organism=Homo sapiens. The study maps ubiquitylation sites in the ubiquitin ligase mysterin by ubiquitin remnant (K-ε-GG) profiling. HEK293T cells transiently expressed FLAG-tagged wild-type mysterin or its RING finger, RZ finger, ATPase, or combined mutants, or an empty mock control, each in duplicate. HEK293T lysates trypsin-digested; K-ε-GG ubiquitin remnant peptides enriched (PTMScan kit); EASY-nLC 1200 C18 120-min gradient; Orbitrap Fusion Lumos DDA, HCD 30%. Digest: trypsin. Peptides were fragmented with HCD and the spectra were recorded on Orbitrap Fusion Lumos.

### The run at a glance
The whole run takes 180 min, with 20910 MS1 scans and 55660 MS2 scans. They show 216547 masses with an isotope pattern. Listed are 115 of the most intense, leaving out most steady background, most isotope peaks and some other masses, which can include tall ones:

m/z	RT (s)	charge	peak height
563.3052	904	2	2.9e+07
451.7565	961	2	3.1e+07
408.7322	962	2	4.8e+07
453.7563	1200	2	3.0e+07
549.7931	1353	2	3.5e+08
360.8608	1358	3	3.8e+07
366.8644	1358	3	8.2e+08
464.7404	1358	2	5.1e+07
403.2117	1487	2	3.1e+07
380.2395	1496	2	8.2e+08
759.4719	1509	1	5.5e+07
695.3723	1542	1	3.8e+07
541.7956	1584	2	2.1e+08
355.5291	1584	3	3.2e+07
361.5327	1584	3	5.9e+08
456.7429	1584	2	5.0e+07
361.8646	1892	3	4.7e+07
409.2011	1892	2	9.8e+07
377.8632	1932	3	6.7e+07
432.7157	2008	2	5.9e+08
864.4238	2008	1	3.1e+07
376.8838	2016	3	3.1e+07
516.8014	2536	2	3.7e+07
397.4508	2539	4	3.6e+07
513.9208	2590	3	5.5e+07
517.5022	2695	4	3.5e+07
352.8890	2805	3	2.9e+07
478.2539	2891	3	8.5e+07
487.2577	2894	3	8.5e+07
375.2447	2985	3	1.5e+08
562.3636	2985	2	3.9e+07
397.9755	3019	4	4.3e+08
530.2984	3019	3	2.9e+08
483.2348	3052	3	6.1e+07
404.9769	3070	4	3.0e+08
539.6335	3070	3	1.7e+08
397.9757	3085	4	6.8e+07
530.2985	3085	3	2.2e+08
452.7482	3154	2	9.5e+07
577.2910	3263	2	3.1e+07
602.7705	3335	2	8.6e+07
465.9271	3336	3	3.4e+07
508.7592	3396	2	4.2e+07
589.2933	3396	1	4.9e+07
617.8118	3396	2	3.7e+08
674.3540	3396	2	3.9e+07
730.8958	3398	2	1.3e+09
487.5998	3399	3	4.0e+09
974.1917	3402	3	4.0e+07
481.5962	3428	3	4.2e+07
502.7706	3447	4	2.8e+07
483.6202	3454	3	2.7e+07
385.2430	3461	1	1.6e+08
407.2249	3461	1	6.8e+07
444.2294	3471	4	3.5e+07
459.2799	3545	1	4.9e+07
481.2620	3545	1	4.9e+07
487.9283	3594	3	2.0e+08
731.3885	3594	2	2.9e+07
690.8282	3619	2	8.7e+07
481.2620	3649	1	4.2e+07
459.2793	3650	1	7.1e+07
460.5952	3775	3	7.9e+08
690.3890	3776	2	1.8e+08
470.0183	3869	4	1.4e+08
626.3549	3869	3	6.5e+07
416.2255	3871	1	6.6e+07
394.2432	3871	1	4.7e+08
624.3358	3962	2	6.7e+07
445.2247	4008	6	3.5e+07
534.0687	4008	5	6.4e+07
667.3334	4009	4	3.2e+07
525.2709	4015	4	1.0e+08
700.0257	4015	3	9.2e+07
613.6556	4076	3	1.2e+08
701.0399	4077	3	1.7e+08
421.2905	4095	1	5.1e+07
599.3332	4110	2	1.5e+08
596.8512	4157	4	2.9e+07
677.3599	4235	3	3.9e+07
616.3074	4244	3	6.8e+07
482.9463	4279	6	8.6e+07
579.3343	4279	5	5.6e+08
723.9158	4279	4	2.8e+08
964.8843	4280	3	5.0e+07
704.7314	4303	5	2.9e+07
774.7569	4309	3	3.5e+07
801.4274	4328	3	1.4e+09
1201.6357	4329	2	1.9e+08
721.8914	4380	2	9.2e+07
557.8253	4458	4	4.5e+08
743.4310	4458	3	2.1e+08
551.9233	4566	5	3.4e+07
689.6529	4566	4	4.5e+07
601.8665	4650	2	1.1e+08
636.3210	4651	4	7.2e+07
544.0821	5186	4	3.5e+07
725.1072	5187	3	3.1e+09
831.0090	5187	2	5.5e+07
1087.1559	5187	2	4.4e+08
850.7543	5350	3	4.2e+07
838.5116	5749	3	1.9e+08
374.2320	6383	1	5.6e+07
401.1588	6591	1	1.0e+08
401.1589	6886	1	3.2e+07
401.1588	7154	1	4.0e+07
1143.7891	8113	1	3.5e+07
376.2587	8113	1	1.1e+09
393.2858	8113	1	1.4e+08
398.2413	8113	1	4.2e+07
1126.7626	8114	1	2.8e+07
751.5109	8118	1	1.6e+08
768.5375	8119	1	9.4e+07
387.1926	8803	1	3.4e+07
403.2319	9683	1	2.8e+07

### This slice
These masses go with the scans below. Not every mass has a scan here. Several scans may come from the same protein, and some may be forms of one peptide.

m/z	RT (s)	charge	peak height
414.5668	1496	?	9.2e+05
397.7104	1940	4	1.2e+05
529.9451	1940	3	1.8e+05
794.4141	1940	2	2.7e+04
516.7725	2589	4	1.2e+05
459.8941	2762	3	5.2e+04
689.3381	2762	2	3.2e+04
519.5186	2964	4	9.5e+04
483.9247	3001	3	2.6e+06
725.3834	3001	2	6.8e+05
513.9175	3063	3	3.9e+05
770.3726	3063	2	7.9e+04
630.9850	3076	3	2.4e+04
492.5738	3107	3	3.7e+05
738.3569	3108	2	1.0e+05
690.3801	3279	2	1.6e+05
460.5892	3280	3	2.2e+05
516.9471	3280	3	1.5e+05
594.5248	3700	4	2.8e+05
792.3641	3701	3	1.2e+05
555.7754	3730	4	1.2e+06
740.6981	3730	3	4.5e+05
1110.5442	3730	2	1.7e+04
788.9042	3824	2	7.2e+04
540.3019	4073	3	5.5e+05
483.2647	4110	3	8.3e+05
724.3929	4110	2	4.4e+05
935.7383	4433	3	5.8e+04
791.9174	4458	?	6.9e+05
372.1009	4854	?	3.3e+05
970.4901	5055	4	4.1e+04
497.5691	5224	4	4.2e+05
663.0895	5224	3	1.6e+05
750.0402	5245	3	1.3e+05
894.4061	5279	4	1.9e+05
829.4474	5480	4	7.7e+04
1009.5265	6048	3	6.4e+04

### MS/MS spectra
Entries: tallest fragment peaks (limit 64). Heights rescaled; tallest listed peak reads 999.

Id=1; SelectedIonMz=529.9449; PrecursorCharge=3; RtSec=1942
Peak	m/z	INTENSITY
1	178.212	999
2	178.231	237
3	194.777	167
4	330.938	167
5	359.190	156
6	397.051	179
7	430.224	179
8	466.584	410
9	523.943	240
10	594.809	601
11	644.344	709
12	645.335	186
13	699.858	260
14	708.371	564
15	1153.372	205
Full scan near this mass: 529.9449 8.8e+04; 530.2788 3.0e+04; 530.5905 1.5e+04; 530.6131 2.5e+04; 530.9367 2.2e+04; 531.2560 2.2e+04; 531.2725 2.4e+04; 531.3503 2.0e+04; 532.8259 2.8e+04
Sequences that fit:
1. ATQVSK[+114.0429]GIRDNER: high
Protein: Gelsolin (GSN, P06396)
Fragment ions:
* 430.22 = y7^2
* 594.81 = y9^2
* 644.34 = y10^2
* 708.37 = y11^2
* 699.86 = y11-17^2
* 523.94 = precursor-18^3

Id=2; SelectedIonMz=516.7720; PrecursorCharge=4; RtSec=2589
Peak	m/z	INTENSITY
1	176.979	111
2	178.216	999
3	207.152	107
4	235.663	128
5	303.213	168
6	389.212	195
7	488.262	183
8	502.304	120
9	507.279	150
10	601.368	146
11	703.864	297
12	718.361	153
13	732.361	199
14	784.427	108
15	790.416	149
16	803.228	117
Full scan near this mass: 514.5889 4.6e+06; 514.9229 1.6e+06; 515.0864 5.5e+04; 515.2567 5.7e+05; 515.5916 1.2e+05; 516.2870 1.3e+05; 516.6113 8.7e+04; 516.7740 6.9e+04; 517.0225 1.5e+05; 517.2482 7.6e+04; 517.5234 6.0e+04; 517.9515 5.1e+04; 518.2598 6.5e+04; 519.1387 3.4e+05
Sequences that fit:
1. RK[+114.0429]VC[+57.0215]GDSDKGFVVINQK: low
2. RKVC[+57.0215]GDSDK[+114.0429]GFVVINQK: very low
Same sequence; the site is what is uncertain.
Protein: T-complex protein 1 subunit zeta (CCT6A, P40227)
Fragment ions for the first candidate:
* 389.21 = y3
* 502.30 = y4
* 601.37 = y5
* 703.86 = y13^2
* 732.36 = b12^2

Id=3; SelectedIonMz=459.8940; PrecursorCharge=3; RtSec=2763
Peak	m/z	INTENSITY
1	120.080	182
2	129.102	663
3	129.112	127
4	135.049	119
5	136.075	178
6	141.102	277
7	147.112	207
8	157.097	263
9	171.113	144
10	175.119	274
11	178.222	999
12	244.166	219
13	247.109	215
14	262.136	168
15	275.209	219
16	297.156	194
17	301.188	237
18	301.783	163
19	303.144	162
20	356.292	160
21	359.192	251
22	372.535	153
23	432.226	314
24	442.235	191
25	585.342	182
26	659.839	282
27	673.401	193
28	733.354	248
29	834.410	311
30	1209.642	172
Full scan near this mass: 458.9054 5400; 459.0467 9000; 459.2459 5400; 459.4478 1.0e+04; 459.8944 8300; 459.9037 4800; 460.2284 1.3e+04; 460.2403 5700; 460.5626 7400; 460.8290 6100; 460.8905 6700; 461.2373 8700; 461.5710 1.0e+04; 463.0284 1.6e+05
Sequences that fit:
1. DK[+114.0429]SVTDSVMGPK: very high
Protein: Apoptotic protease-activating factor 1 (APAF1, O14727)
Fragment ions:
* 147.11 = y1
* 244.17 = y2
* 301.19 = y3
* 432.23 = y4
* 733.35 = y7
* 834.41 = y8
* 129.10 = y1-18

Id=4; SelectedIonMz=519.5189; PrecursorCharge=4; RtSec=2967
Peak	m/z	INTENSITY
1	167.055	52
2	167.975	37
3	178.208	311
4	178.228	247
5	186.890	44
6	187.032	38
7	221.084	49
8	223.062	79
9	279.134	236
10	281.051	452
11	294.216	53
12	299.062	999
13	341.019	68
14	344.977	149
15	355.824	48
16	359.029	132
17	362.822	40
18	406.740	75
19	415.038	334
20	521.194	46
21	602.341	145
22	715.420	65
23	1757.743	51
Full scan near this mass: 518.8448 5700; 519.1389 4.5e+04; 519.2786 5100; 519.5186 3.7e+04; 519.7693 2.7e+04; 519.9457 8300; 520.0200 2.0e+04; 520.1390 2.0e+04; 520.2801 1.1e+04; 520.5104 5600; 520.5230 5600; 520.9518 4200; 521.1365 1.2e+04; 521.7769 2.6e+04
Sequences that fit:
1. LNEAKEEFTSGGPLGQK[+114.0429]R: low
Protein: Platelet-activating factor acetylhydrolase IB subunit beta (PAFAH1B1, P43034), if the peptide is right
Fragment ions:
* 602.34 = y4
* 715.42 = y5
* 406.74 = y6^2

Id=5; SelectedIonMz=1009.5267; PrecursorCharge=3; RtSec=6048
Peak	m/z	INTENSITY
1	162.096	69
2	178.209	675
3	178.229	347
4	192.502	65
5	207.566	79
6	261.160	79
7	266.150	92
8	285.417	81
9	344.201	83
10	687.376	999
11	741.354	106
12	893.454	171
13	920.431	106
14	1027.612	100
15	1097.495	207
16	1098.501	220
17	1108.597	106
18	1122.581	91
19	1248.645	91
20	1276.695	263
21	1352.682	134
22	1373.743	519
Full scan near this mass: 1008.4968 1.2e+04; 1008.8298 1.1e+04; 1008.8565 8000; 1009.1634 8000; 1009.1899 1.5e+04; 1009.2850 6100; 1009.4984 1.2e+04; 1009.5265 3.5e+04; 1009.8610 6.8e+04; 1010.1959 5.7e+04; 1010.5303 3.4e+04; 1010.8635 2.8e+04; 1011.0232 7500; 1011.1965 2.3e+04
Sequences that fit:
1. LFTAPTFTGSFLSPWPPAVTDASFK[+114.0429]VK: low
Protein: Sphingomyelin phosphodiesterase 4 (SMPD4, Q9NXE4), if the peptide is right
Fragment ions:
* 1108.60 = y9
* 1276.70 = y11
* 1373.74 = y12
* 687.38 = y12^2
* 261.16 = b2
* 344.20 = b3-18
* 1352.68 = b13-18
* 266.15 = int. PPA

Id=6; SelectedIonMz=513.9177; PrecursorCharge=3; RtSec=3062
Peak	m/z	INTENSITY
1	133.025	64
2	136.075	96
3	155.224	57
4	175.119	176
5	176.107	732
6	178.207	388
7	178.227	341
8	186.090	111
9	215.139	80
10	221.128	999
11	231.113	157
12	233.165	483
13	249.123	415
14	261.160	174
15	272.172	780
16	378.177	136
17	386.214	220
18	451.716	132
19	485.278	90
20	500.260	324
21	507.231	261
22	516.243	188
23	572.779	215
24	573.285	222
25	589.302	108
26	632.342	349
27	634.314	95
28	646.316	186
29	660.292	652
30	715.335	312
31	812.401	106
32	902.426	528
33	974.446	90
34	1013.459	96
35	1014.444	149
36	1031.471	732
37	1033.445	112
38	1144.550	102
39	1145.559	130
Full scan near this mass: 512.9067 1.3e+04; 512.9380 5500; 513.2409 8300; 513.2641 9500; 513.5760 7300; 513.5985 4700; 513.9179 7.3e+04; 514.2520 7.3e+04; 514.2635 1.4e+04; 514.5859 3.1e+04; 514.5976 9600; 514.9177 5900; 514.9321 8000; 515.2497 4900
Sequences that fit:
1. FTFIEK[+114.0429]C[+57.0215]NNPR: very high
Protein: T-complex protein 1 subunit zeta (CCT6A, P40227)
Fragment ions:
* 175.12 = y1
* 272.17 = y2
* 386.21 = y3
* 500.26 = y4
* 660.29 = y5
* 902.43 = y6
* 451.72 = y6^2
* 1031.47 = y7
* 516.24 = y7^2
* 1144.55 = y8
* 572.78 = y8^2
* 646.32 = y9^2
* 249.12 = b2
* 1013.46 = y7-18
* 1014.44 = y7-17
* 507.23 = y7-18^2
* 231.11 = b2-18
* 378.18 = b3-18
* 221.13 = a2
* 233.17 = int. FI-28
* 261.16 = int. FI
* 632.34 = int. FIEK[+114.0429]
* 573.29 = y8^2 13C
* 1145.56 = y8 13C

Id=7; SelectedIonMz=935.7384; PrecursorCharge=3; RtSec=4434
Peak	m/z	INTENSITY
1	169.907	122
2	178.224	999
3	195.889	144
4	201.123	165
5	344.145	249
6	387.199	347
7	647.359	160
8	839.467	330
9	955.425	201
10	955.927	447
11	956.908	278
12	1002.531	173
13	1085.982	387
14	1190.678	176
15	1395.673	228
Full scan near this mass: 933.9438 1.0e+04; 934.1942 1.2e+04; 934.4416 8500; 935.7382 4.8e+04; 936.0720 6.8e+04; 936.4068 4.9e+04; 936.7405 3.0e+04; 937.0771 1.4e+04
Sequences that fit:
1. VEDYEPYPDDGMGYGDYPK[+114.0429]LPDR: low
Protein: NADH dehydrogenase [ubiquinone] 1 beta subcomplex subunit 8, mitochondrial (NDUFB8, O95169), if the peptide is right
Fragment ions:
* 387.20 = y3
* 839.47 = y6
* 1002.53 = y7
* 955.43 = y16^2
* 344.15 = b3
* 201.12 = a2
* 955.93 = y16^2 13C

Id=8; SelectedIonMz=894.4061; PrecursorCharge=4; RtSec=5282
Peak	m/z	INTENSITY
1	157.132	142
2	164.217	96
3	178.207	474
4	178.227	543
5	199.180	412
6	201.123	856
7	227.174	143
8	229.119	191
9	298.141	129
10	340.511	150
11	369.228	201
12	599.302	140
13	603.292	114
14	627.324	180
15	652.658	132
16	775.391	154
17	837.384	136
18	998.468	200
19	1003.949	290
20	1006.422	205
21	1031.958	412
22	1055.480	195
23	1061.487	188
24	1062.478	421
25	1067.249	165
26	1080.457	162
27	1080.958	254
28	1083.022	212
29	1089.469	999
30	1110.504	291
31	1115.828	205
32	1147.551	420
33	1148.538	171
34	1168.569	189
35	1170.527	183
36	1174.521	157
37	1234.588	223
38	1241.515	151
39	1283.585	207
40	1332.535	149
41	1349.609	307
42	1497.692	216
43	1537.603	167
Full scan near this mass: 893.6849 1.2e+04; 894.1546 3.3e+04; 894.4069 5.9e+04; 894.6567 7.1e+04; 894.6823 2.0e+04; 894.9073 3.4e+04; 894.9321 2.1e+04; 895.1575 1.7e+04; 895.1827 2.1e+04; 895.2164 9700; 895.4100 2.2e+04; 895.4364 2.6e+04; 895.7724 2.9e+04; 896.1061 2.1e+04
Sequences that fit: none found

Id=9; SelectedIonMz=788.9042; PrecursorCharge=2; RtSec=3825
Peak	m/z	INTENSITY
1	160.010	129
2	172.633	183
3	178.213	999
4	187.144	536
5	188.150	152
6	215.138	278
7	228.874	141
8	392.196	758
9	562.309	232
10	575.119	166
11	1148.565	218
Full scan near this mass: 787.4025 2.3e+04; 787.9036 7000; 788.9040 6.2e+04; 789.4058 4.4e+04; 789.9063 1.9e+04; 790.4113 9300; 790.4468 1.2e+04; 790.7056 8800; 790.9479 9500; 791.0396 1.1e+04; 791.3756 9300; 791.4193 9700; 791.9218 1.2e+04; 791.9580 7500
Sequences that fit:
1. TLSQLSQQEGIK[+114.0429]M: high
Protein: TGF-beta receptor type-1 (TGFBR1, P36897)
Fragment ions:
* 392.20 = y2
* 562.31 = y4
* 215.14 = b2
* 187.14 = a2

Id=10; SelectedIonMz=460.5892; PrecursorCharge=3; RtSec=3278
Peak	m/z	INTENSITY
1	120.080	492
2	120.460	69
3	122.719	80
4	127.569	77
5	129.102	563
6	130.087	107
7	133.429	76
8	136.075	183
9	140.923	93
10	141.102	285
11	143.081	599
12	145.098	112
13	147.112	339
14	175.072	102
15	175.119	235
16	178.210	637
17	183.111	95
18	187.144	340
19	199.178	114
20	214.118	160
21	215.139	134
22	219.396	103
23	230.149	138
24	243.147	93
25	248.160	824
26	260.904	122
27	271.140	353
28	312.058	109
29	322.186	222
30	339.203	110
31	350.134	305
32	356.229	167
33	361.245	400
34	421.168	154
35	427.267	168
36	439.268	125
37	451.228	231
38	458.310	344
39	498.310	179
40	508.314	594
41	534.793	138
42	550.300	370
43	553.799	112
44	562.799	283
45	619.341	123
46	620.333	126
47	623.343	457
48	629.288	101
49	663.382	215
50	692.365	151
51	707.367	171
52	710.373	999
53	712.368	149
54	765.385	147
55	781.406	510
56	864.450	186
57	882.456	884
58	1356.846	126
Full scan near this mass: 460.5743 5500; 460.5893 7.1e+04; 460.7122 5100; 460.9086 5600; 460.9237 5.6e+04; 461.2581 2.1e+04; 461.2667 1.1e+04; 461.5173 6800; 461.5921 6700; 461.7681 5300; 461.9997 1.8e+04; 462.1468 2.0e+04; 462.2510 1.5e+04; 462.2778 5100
Sequences that fit:
1. AALK[+114.0429]TASDFITK: very high
Protein: Gelsolin (GSN, P06396)
Fragment ions:
* 147.11 = y1
* 248.16 = y2
* 361.25 = y3
* 508.31 = y4
* 623.34 = y5
* 710.37 = y6
* 781.41 = y7
* 882.46 = y8
* 562.80 = y9^2
* 619.34 = y10^2
* 143.08 = b2
* 498.31 = b4
* 129.10 = y1-18
* 130.09 = y1-17
* 230.15 = y2-18
* 692.37 = y6-18
* 864.45 = y8-18
* 553.80 = y9-18^2
* 187.14 = int. IT-28
* 215.14 = int. IT
* 350.13 = int. SDF
* 356.23 = int. LK[+114.0429]
* 427.27 = int. ALK[+114.0429]
* 120.08 = imm F

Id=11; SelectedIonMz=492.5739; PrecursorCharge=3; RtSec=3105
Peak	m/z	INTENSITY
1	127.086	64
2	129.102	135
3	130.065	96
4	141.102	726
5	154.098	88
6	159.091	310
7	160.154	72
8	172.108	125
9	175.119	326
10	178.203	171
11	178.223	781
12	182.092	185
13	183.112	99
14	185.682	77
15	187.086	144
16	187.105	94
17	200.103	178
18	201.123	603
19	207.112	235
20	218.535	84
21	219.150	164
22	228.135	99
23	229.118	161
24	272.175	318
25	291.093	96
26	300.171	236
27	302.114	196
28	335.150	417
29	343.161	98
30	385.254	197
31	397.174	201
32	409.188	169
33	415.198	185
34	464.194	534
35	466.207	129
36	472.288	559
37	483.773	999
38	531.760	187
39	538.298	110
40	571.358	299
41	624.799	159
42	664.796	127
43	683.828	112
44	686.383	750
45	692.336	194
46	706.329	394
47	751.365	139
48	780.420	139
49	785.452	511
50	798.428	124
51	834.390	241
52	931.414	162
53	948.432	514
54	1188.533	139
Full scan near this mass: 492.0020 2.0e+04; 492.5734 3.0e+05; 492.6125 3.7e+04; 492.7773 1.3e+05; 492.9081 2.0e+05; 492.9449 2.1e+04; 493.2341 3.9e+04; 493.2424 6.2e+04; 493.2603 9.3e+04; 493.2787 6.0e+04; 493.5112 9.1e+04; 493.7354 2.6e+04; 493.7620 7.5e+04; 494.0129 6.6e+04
Sequences that fit:
1. LWDLNQK[+114.0429]EC[+57.0215]R: very high
Protein: Apoptotic protease-activating factor 1 (APAF1, O14727)
Fragment ions:
* 175.12 = y1
* 335.15 = y2
* 464.19 = y3
* 706.33 = y4
* 834.39 = y5
* 948.43 = y6
* 300.17 = b2
* 415.20 = b3
* 409.19 = y5-17^2
* 931.41 = y6-17
* 466.21 = y6-17^2
* 272.18 = a2
* 343.16 = int. DLN
* 159.09 = imm W

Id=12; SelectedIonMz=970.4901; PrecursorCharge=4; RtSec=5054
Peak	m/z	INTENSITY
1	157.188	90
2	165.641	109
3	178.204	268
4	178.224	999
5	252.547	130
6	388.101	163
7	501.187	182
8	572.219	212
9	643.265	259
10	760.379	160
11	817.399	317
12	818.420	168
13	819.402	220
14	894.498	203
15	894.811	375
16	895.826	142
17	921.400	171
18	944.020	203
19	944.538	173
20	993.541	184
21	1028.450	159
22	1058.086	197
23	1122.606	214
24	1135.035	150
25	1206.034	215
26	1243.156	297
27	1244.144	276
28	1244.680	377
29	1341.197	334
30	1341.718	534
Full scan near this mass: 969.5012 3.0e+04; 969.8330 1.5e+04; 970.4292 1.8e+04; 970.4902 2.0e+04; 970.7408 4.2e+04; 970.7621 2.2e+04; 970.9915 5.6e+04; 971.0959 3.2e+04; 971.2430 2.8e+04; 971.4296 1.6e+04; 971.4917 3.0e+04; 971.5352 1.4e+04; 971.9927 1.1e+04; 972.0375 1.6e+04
Sequences that fit:
1. GQEEYVLSYEPVNQQEVNYTRPVIILGPMK[+114.0429]DR: high
Protein: Disks large homolog 1 (DLG1, Q12959)
Fragment ions:
* 760.38 = y5
* 817.40 = y6
* 944.02 = y15^2
* 993.54 = y16^2
* 1058.09 = y17^2
* 1243.16 = y20^2
* 1341.20 = y22^2
* 819.40 = b7

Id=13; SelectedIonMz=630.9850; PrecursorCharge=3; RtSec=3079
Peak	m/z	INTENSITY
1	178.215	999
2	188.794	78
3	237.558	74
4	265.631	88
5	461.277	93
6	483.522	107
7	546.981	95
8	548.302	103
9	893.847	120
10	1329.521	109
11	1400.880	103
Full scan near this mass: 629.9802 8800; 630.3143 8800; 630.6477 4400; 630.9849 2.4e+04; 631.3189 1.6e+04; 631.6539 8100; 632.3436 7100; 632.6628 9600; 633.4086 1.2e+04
Sequences that fit:
1. VDK[+114.0429]GIETDGSNLSGVSAK: low
Protein: Suppressor of fused homolog (SUFU, Q9UMX1), if the peptide is right
Fragment ions:
* 461.28 = y5
* 548.30 = y6

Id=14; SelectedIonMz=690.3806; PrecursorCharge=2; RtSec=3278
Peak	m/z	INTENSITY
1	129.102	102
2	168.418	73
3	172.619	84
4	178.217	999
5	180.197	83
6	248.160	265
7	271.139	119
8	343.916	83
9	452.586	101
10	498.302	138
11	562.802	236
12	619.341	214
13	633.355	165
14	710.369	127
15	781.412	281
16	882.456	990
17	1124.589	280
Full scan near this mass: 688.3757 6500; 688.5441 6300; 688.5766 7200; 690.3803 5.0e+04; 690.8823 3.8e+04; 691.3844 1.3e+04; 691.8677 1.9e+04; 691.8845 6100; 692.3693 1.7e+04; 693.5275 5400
Same neutral mass as scan 10, at another charge and at about the same time. The peaks in common include scan 10's b4, y2, y6, y7, y8, y9^2 and y10^2.
Sequences that fit:
1. AALK[+114.0429]TASDFITK: very high
Protein: Gelsolin (GSN, P06396)
Fragment ions:
* 248.16 = y2
* 710.37 = y6
* 781.41 = y7
* 882.46 = y8
* 1124.59 = y9
* 562.80 = y9^2
* 619.34 = y10^2
* 498.30 = b4
* 129.10 = y1-18

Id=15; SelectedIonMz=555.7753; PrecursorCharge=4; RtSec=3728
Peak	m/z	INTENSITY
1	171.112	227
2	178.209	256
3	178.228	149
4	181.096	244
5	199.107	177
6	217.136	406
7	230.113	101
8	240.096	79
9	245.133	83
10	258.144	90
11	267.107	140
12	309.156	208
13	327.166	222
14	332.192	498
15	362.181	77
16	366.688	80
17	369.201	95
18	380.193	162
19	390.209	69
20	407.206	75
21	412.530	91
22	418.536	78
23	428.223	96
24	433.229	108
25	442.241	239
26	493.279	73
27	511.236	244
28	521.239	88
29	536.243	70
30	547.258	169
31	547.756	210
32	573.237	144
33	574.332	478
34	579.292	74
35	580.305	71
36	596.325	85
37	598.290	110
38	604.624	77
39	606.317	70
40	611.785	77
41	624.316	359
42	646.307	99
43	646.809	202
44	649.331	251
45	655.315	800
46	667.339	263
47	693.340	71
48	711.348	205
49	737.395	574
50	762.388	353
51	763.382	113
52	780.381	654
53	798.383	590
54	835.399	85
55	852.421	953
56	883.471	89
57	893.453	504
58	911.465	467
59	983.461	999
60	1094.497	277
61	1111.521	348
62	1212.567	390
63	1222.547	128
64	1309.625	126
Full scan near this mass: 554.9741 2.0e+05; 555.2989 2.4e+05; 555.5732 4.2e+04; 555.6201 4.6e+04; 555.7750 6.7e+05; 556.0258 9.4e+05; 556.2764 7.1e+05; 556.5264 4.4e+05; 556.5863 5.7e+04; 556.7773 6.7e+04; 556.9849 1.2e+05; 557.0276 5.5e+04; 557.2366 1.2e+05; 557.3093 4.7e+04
Sequences that fit:
1. MLEHLSSLPTQMDYK[+114.0429]GQK: very high
Protein: Signal peptidase complex subunit 1 (SPCS1, Q9Y6A9)
Fragment ions:
* 332.19 = y3
* 574.33 = y4
* 737.40 = y5
* 369.20 = y5^2
* 852.42 = y6
* 983.46 = y7
* 1111.52 = y8
* 1212.57 = y9
* 1309.63 = y10
* 655.32 = y10^2
* 245.13 = b2
* 511.24 = b4
* 624.32 = b5
* 711.35 = b6
* 798.38 = b7
* 911.47 = b8
* 258.14 = y2-17
* 835.40 = y6-17
* 1094.50 = y8-17
* 547.26 = y8-18^2
* 547.76 = y8-17^2
* 646.31 = y10-18^2
* 646.81 = y10-17^2
* 693.34 = b6-18
* 893.45 = b8-18
* 217.14 = a2
* 596.33 = a5
* 883.47 = a8
* 171.11 = int. PT-28
* 181.10 = int. PT-18
* 199.11 = int. PT
* 230.11 = int. TQ
* 267.11 = int. EH
* 309.16 = int. PTQ-18
* 327.17 = int. PTQ
* 362.18 = int. LEH-18
* 380.19 = int. LEH
* 428.22 = int. K[+114.0429]GQ
* 493.28 = int. LEHL
* 521.24 = int. DYK[+114.0429]
* 573.24 = int. PTQMD

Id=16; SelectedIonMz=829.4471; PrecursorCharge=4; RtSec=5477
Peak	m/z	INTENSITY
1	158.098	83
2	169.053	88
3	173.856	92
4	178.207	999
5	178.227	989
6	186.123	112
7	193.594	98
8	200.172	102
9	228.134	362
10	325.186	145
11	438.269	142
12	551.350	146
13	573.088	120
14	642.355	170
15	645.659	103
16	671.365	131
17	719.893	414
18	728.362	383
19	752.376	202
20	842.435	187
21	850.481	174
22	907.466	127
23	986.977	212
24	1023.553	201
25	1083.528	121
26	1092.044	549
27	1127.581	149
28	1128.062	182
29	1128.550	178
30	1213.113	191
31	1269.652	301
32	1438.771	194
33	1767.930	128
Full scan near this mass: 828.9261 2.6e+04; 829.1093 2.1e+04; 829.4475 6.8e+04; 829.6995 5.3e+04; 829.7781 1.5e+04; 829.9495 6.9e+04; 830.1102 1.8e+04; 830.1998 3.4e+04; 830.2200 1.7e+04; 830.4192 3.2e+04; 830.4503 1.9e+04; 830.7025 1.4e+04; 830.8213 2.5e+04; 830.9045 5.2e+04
Sequences that fit:
1. LNLPINIIGLAPLC[+57.0215]ENMPSGK[+114.0429]ANKPGDVVR: low
2. LNLPINIIGLAPLC[+57.0215]ENMPSGKANK[+114.0429]PGDVVR: very low
Same sequence; the site is what is uncertain.
Protein: Cytosol aminopeptidase (LAP3, P28838)
Fragment ions for the first candidate:
* 642.36 = y6
* 671.37 = y12^2
* 1438.77 = y13
* 719.89 = y13^2
* 842.44 = y15^2
* 986.98 = y17^2
* 1092.04 = y19^2
* 728.36 = y19^3
* 228.13 = b2
* 438.27 = b4
* 551.35 = b5
* 1083.53 = y19-17^2
* 325.19 = int. NLP

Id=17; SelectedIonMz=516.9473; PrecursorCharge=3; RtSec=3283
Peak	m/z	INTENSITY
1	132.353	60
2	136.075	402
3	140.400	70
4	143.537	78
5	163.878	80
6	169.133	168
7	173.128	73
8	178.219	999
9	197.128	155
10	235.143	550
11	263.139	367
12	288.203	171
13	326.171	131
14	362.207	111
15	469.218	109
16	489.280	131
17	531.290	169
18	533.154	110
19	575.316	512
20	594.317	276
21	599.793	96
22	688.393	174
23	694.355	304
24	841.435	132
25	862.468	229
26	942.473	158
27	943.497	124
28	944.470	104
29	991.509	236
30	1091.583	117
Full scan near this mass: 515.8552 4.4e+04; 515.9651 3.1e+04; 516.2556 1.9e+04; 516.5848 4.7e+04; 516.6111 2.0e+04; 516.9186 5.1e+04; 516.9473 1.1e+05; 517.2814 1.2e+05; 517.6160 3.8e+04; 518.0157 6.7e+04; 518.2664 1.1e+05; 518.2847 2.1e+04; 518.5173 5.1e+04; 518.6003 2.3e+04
Sequences that fit:
1. YVVPVESSLGK[+114.0429]EK: high
2. YVVPVESSLGKEK[+114.0429]: very low
Same sequence; the site is what is uncertain.
Protein: Apoptotic protease-activating factor 1 (APAF1, O14727)
Fragment ions for the first candidate:
* 575.32 = y4
* 688.39 = y5
* 862.47 = y7
* 991.51 = y8
* 594.32 = y10^2
* 263.14 = b2
* 362.21 = b3
* 235.14 = a2
* 169.13 = int. VP-28
* 197.13 = int. VP
* 326.17 = int. PVE
* 136.08 = imm Y

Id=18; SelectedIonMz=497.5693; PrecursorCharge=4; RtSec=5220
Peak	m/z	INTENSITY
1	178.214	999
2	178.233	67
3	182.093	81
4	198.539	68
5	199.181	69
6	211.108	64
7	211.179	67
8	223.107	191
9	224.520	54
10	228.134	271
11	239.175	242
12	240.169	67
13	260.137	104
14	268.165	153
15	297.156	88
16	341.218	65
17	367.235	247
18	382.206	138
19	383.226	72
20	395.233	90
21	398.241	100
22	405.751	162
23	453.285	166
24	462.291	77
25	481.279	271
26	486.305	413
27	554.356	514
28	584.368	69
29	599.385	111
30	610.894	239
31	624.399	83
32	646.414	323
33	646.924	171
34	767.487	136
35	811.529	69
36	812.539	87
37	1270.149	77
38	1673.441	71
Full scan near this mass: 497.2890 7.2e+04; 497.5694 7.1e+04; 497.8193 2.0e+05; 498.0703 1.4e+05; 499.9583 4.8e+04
Sequences that fit:
1. VQLIK[+114.0429]ALLALPIRPATR: high
Protein: Retrotransposon Gag-like protein 8C (RTL8C, A6ZKI3)
Fragment ions:
* 405.75 = y7^2
* 462.29 = y8^2
* 554.36 = y10^2
* 610.89 = y11^2
* 646.41 = y12^2
* 228.13 = b2
* 341.22 = b3
* 767.49 = b6
* 453.29 = y8-18^2
* 211.11 = b2-17

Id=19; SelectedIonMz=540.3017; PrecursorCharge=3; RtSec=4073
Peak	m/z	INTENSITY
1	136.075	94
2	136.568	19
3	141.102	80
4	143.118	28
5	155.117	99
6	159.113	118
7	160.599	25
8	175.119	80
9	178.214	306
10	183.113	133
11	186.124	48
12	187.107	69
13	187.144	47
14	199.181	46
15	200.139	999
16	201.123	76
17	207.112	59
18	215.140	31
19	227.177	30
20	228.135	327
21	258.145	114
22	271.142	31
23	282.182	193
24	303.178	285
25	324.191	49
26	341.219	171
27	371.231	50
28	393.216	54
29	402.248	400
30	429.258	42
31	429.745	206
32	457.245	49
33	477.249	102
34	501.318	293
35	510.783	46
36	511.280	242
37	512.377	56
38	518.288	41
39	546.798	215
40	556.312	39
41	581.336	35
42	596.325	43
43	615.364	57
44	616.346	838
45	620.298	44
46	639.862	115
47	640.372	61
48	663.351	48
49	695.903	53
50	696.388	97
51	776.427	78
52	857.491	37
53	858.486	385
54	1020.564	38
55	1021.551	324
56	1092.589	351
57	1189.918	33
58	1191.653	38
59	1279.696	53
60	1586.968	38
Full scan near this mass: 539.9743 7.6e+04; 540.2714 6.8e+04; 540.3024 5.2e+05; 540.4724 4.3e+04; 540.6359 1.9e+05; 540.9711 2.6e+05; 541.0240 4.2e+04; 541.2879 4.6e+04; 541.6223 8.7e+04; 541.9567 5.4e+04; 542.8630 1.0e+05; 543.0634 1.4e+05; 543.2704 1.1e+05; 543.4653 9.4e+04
Sequences that fit:
1. NLLSVAYKN[+0.9840]VVGGQR: high
Protein: 14-3-3 protein sigma (SFN, P31947)
Fragment ions:
* 175.12 = y1
* 303.18 = y2
* 615.36 = y6
* 858.49 = y8
* 429.75 = y8^2
* 1021.55 = y9
* 511.28 = y9^2
* 1092.59 = y10
* 546.80 = y10^2
* 1191.65 = y11
* 596.33 = y11^2
* 696.39 = y13^2
* 228.14 = b2
* 341.22 = b3
* 324.19 = b3-17
* 581.34 = b6-17
* 200.14 = a2
* 159.11 = int. SV-28
* 183.11 = int. LS-18
* 187.11 = int. SV
* 199.18 = int. LL-28
* 201.12 = int. LS
* 227.18 = int. LL
* 258.15 = int. SVA
* 371.23 = int. LSVA
* 136.08 = imm Y

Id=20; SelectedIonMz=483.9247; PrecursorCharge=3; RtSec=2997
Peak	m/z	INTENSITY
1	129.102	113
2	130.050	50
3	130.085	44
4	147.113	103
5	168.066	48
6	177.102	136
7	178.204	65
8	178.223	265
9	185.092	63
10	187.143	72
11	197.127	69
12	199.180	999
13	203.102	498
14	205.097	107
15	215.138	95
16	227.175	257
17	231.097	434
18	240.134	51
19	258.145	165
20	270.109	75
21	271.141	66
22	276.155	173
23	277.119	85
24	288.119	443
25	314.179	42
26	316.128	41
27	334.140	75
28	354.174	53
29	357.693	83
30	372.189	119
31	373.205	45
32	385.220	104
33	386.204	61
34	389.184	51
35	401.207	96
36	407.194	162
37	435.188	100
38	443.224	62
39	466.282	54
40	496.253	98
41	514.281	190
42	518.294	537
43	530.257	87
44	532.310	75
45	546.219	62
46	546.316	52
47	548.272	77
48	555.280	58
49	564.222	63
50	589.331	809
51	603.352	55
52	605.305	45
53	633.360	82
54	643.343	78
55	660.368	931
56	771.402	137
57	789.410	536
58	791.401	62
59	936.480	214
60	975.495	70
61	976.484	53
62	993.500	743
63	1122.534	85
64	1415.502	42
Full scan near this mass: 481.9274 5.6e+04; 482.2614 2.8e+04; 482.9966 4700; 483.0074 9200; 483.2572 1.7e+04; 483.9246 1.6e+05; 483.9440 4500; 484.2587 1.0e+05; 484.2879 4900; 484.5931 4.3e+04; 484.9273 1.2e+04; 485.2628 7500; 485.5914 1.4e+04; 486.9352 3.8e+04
Sequences that fit:
1. IITEGFEAAK[+114.0429]EK: very high
Protein: T-complex protein 1 subunit zeta (CCT6A, P40227)
Fragment ions:
* 147.11 = y1
* 276.16 = y2
* 518.29 = y3
* 589.33 = y4
* 660.37 = y5
* 789.41 = y6
* 936.48 = y7
* 993.50 = y8
* 1122.53 = y9
* 227.18 = b2
* 514.28 = b5
* 129.10 = y1-18
* 130.09 = y1-17
* 258.15 = y2-18
* 771.40 = y6-18
* 386.20 = y6-18^2
* 975.50 = y8-18
* 643.34 = b6-18
* 199.18 = a2
* 177.10 = int. GF-28
* 187.14 = int. IT-28
* 197.13 = int. IT-18
* 203.10 = int. TE-28
* 205.10 = int. GF
* 215.14 = int. IT
* 231.10 = int. TE
* 270.11 = int. TEG-18
* 277.12 = int. FE
* 288.12 = int. TEG
* 316.13 = int. EGF-18
* 334.14 = int. EGF
* 354.17 = int. K[+114.0429]E-18
* 372.19 = int. K[+114.0429]E
* 385.22 = int. AAK[+114.0429]
* 435.19 = int. TEGF
* 443.22 = int. AK[+114.0429]E

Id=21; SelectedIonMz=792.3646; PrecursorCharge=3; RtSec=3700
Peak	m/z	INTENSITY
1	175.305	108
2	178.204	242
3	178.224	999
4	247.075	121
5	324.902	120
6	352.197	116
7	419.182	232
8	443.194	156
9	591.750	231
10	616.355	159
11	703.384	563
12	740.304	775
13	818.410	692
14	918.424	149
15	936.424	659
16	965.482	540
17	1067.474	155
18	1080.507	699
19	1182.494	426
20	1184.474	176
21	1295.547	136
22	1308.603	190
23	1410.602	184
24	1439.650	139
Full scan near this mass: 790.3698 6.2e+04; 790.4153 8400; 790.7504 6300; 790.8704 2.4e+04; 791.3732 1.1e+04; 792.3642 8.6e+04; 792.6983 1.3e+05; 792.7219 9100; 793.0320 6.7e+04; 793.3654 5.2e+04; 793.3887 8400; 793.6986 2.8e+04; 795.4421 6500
Sequences that fit:
1. IAC[+57.0215]HEEPVMDLDFDSQK[+114.0429]AR: very high
Protein: Guanine nucleotide-binding protein subunit beta-like protein 1 (GNB1L, Q9BYB4)
Fragment ions:
* 616.36 = y4
* 703.38 = y5
* 352.20 = y5^2
* 818.41 = y6
* 965.48 = y7
* 1080.51 = y8
* 1439.65 = y11
* 740.30 = b6
* 419.18 = b7^2
* 936.42 = b8
* 1067.47 = b9
* 1182.49 = b10
* 591.75 = b10^2
* 1410.60 = b12
* 247.08 = int. MD
* 443.19 = int. PVMD

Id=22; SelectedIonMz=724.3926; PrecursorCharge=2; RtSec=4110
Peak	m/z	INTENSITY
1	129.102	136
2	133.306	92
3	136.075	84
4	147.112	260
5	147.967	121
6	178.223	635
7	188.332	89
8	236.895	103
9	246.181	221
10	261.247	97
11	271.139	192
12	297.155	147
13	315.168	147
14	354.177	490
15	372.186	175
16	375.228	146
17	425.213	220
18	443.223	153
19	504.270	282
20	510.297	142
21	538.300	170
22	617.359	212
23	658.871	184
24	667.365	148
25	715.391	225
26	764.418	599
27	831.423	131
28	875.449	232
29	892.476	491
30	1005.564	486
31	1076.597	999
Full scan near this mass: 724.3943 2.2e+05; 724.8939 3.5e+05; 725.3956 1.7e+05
Sequences that fit:
1. EK[+114.0429]ALQFLEEVK: very high
Protein: T-complex protein 1 subunit zeta (CCT6A, P40227)
Fragment ions:
* 147.11 = y1
* 246.18 = y2
* 375.23 = y3
* 504.27 = y4
* 617.36 = y5
* 764.42 = y6
* 892.48 = y7
* 1005.56 = y8
* 1076.60 = y9
* 372.19 = b2
* 443.22 = b3
* 831.42 = b6
* 129.10 = y1-18
* 875.45 = y7-17
* 354.18 = b2-18
* 425.21 = b3-18
* 538.30 = b4-18
* 715.39 = precursor-18^2

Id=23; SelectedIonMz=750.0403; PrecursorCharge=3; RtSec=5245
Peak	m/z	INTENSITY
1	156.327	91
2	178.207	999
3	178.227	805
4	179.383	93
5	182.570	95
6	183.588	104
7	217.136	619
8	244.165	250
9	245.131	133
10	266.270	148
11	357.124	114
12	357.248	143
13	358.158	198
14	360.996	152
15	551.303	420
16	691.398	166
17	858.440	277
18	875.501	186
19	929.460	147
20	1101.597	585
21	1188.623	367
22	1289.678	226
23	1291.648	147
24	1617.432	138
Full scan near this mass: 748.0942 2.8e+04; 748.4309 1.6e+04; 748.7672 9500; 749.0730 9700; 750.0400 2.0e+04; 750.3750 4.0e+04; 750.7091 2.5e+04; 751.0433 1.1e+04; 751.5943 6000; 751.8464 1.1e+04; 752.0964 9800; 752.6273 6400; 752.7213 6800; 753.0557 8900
Sequences that fit:
1. MLEDLEDLTSPEEFK[+114.0429]LPK: high
Protein: Suppressor of fused homolog (SUFU, Q9UMX1)
Fragment ions:
* 244.17 = y2
* 357.25 = y3
* 875.50 = y6
* 1101.60 = y8
* 551.30 = y8^2
* 1188.62 = y9
* 1289.68 = y10
* 245.13 = b2
* 929.46 = y15-17^2
* 217.14 = a2
* 358.16 = int. LED
* 858.44 = int. PEEFK[+114.0429]L

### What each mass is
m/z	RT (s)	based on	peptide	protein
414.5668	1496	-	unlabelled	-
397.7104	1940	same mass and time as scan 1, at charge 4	ATQVSK[+114.0429]GIRDNER	GSN
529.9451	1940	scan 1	ATQVSK[+114.0429]GIRDNER	GSN
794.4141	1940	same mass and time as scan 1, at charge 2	ATQVSK[+114.0429]GIRDNER	GSN
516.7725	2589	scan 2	RK[+114.0429]VC[+57.0215]GDSDKGFVVINQK (site uncertain)	CCT6A
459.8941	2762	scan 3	DK[+114.0429]SVTDSVMGPK	APAF1
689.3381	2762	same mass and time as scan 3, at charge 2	DK[+114.0429]SVTDSVMGPK	APAF1
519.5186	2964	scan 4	LNEAKEEFTSGGPLGQK[+114.0429]R (uncertain)	PAFAH1B1, if the peptide is right
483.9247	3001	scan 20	IITEGFEAAK[+114.0429]EK	CCT6A
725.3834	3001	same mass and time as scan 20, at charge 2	IITEGFEAAK[+114.0429]EK	CCT6A
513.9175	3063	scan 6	FTFIEK[+114.0429]C[+57.0215]NNPR	CCT6A
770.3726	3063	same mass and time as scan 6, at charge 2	FTFIEK[+114.0429]C[+57.0215]NNPR	CCT6A
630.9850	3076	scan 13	VDK[+114.0429]GIETDGSNLSGVSAK (uncertain)	SUFU, if the peptide is right
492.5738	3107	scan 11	LWDLNQK[+114.0429]EC[+57.0215]R	APAF1
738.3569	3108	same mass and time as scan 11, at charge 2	LWDLNQK[+114.0429]EC[+57.0215]R	APAF1
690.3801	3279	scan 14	AALK[+114.0429]TASDFITK	GSN
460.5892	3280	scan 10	AALK[+114.0429]TASDFITK	GSN
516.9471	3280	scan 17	YVVPVESSLGK[+114.0429]EK (site uncertain)	APAF1
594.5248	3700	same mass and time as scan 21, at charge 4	IAC[+57.0215]HEEPVMDLDFDSQK[+114.0429]AR	GNB1L
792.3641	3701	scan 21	IAC[+57.0215]HEEPVMDLDFDSQK[+114.0429]AR	GNB1L
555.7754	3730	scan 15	MLEHLSSLPTQMDYK[+114.0429]GQK	SPCS1
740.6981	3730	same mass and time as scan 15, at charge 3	MLEHLSSLPTQMDYK[+114.0429]GQK	SPCS1
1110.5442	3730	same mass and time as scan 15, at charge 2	MLEHLSSLPTQMDYK[+114.0429]GQK	SPCS1
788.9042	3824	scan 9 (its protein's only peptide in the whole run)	TLSQLSQQEGIK[+114.0429]M	TGFBR1 (rests on one peptide)
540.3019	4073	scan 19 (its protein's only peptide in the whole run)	NLLSVAYKN[+0.9840]VVGGQR	SFN (rests on one peptide)
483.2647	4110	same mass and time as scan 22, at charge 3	EK[+114.0429]ALQFLEEVK	CCT6A
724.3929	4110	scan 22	EK[+114.0429]ALQFLEEVK	CCT6A
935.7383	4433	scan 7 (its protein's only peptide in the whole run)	VEDYEPYPDDGMGYGDYPK[+114.0429]LPDR (uncertain)	NDUFB8, if the peptide is right (rests on one peptide)
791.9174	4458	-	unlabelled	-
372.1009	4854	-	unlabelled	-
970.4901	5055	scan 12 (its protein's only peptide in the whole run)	GQEEYVLSYEPVNQQEVNYTRPVIILGPMK[+114.0429]DR	DLG1 (rests on one peptide)
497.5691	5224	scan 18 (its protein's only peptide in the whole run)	VQLIK[+114.0429]ALLALPIRPATR	RTL8C (rests on one peptide)
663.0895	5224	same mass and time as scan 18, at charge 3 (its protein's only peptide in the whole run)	VQLIK[+114.0429]ALLALPIRPATR	RTL8C (rests on one peptide)
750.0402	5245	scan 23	MLEDLEDLTSPEEFK[+114.0429]LPK	SUFU
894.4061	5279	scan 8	unlabelled	-
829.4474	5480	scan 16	LNLPINIIGLAPLC[+57.0215]ENMPSGK[+114.0429]ANKPGDVVR (site uncertain)	LAP3
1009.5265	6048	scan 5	LFTAPTFTGSFLSPWPPAVTDASFK[+114.0429]VK (uncertain)	SMPD4, if the peptide is right

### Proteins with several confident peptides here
- Scans 1, 10 and 14: 2 peptides of Gelsolin (GSN, P06396). These scans cover residues 240-252 and 357-368 of its 782 residues.
- Scans 2, 6, 20 and 22: 4 peptides of T-complex protein 1 subunit zeta (CCT6A, P40227). These scans cover residues 118-138, 279-295 and 360-370 of its 531 residues.
- Scans 3, 11 and 17: 3 peptides of Apoptotic protease-activating factor 1 (APAF1, O14727). These scans cover residues 266-290 and 727-736 of its 1248 residues.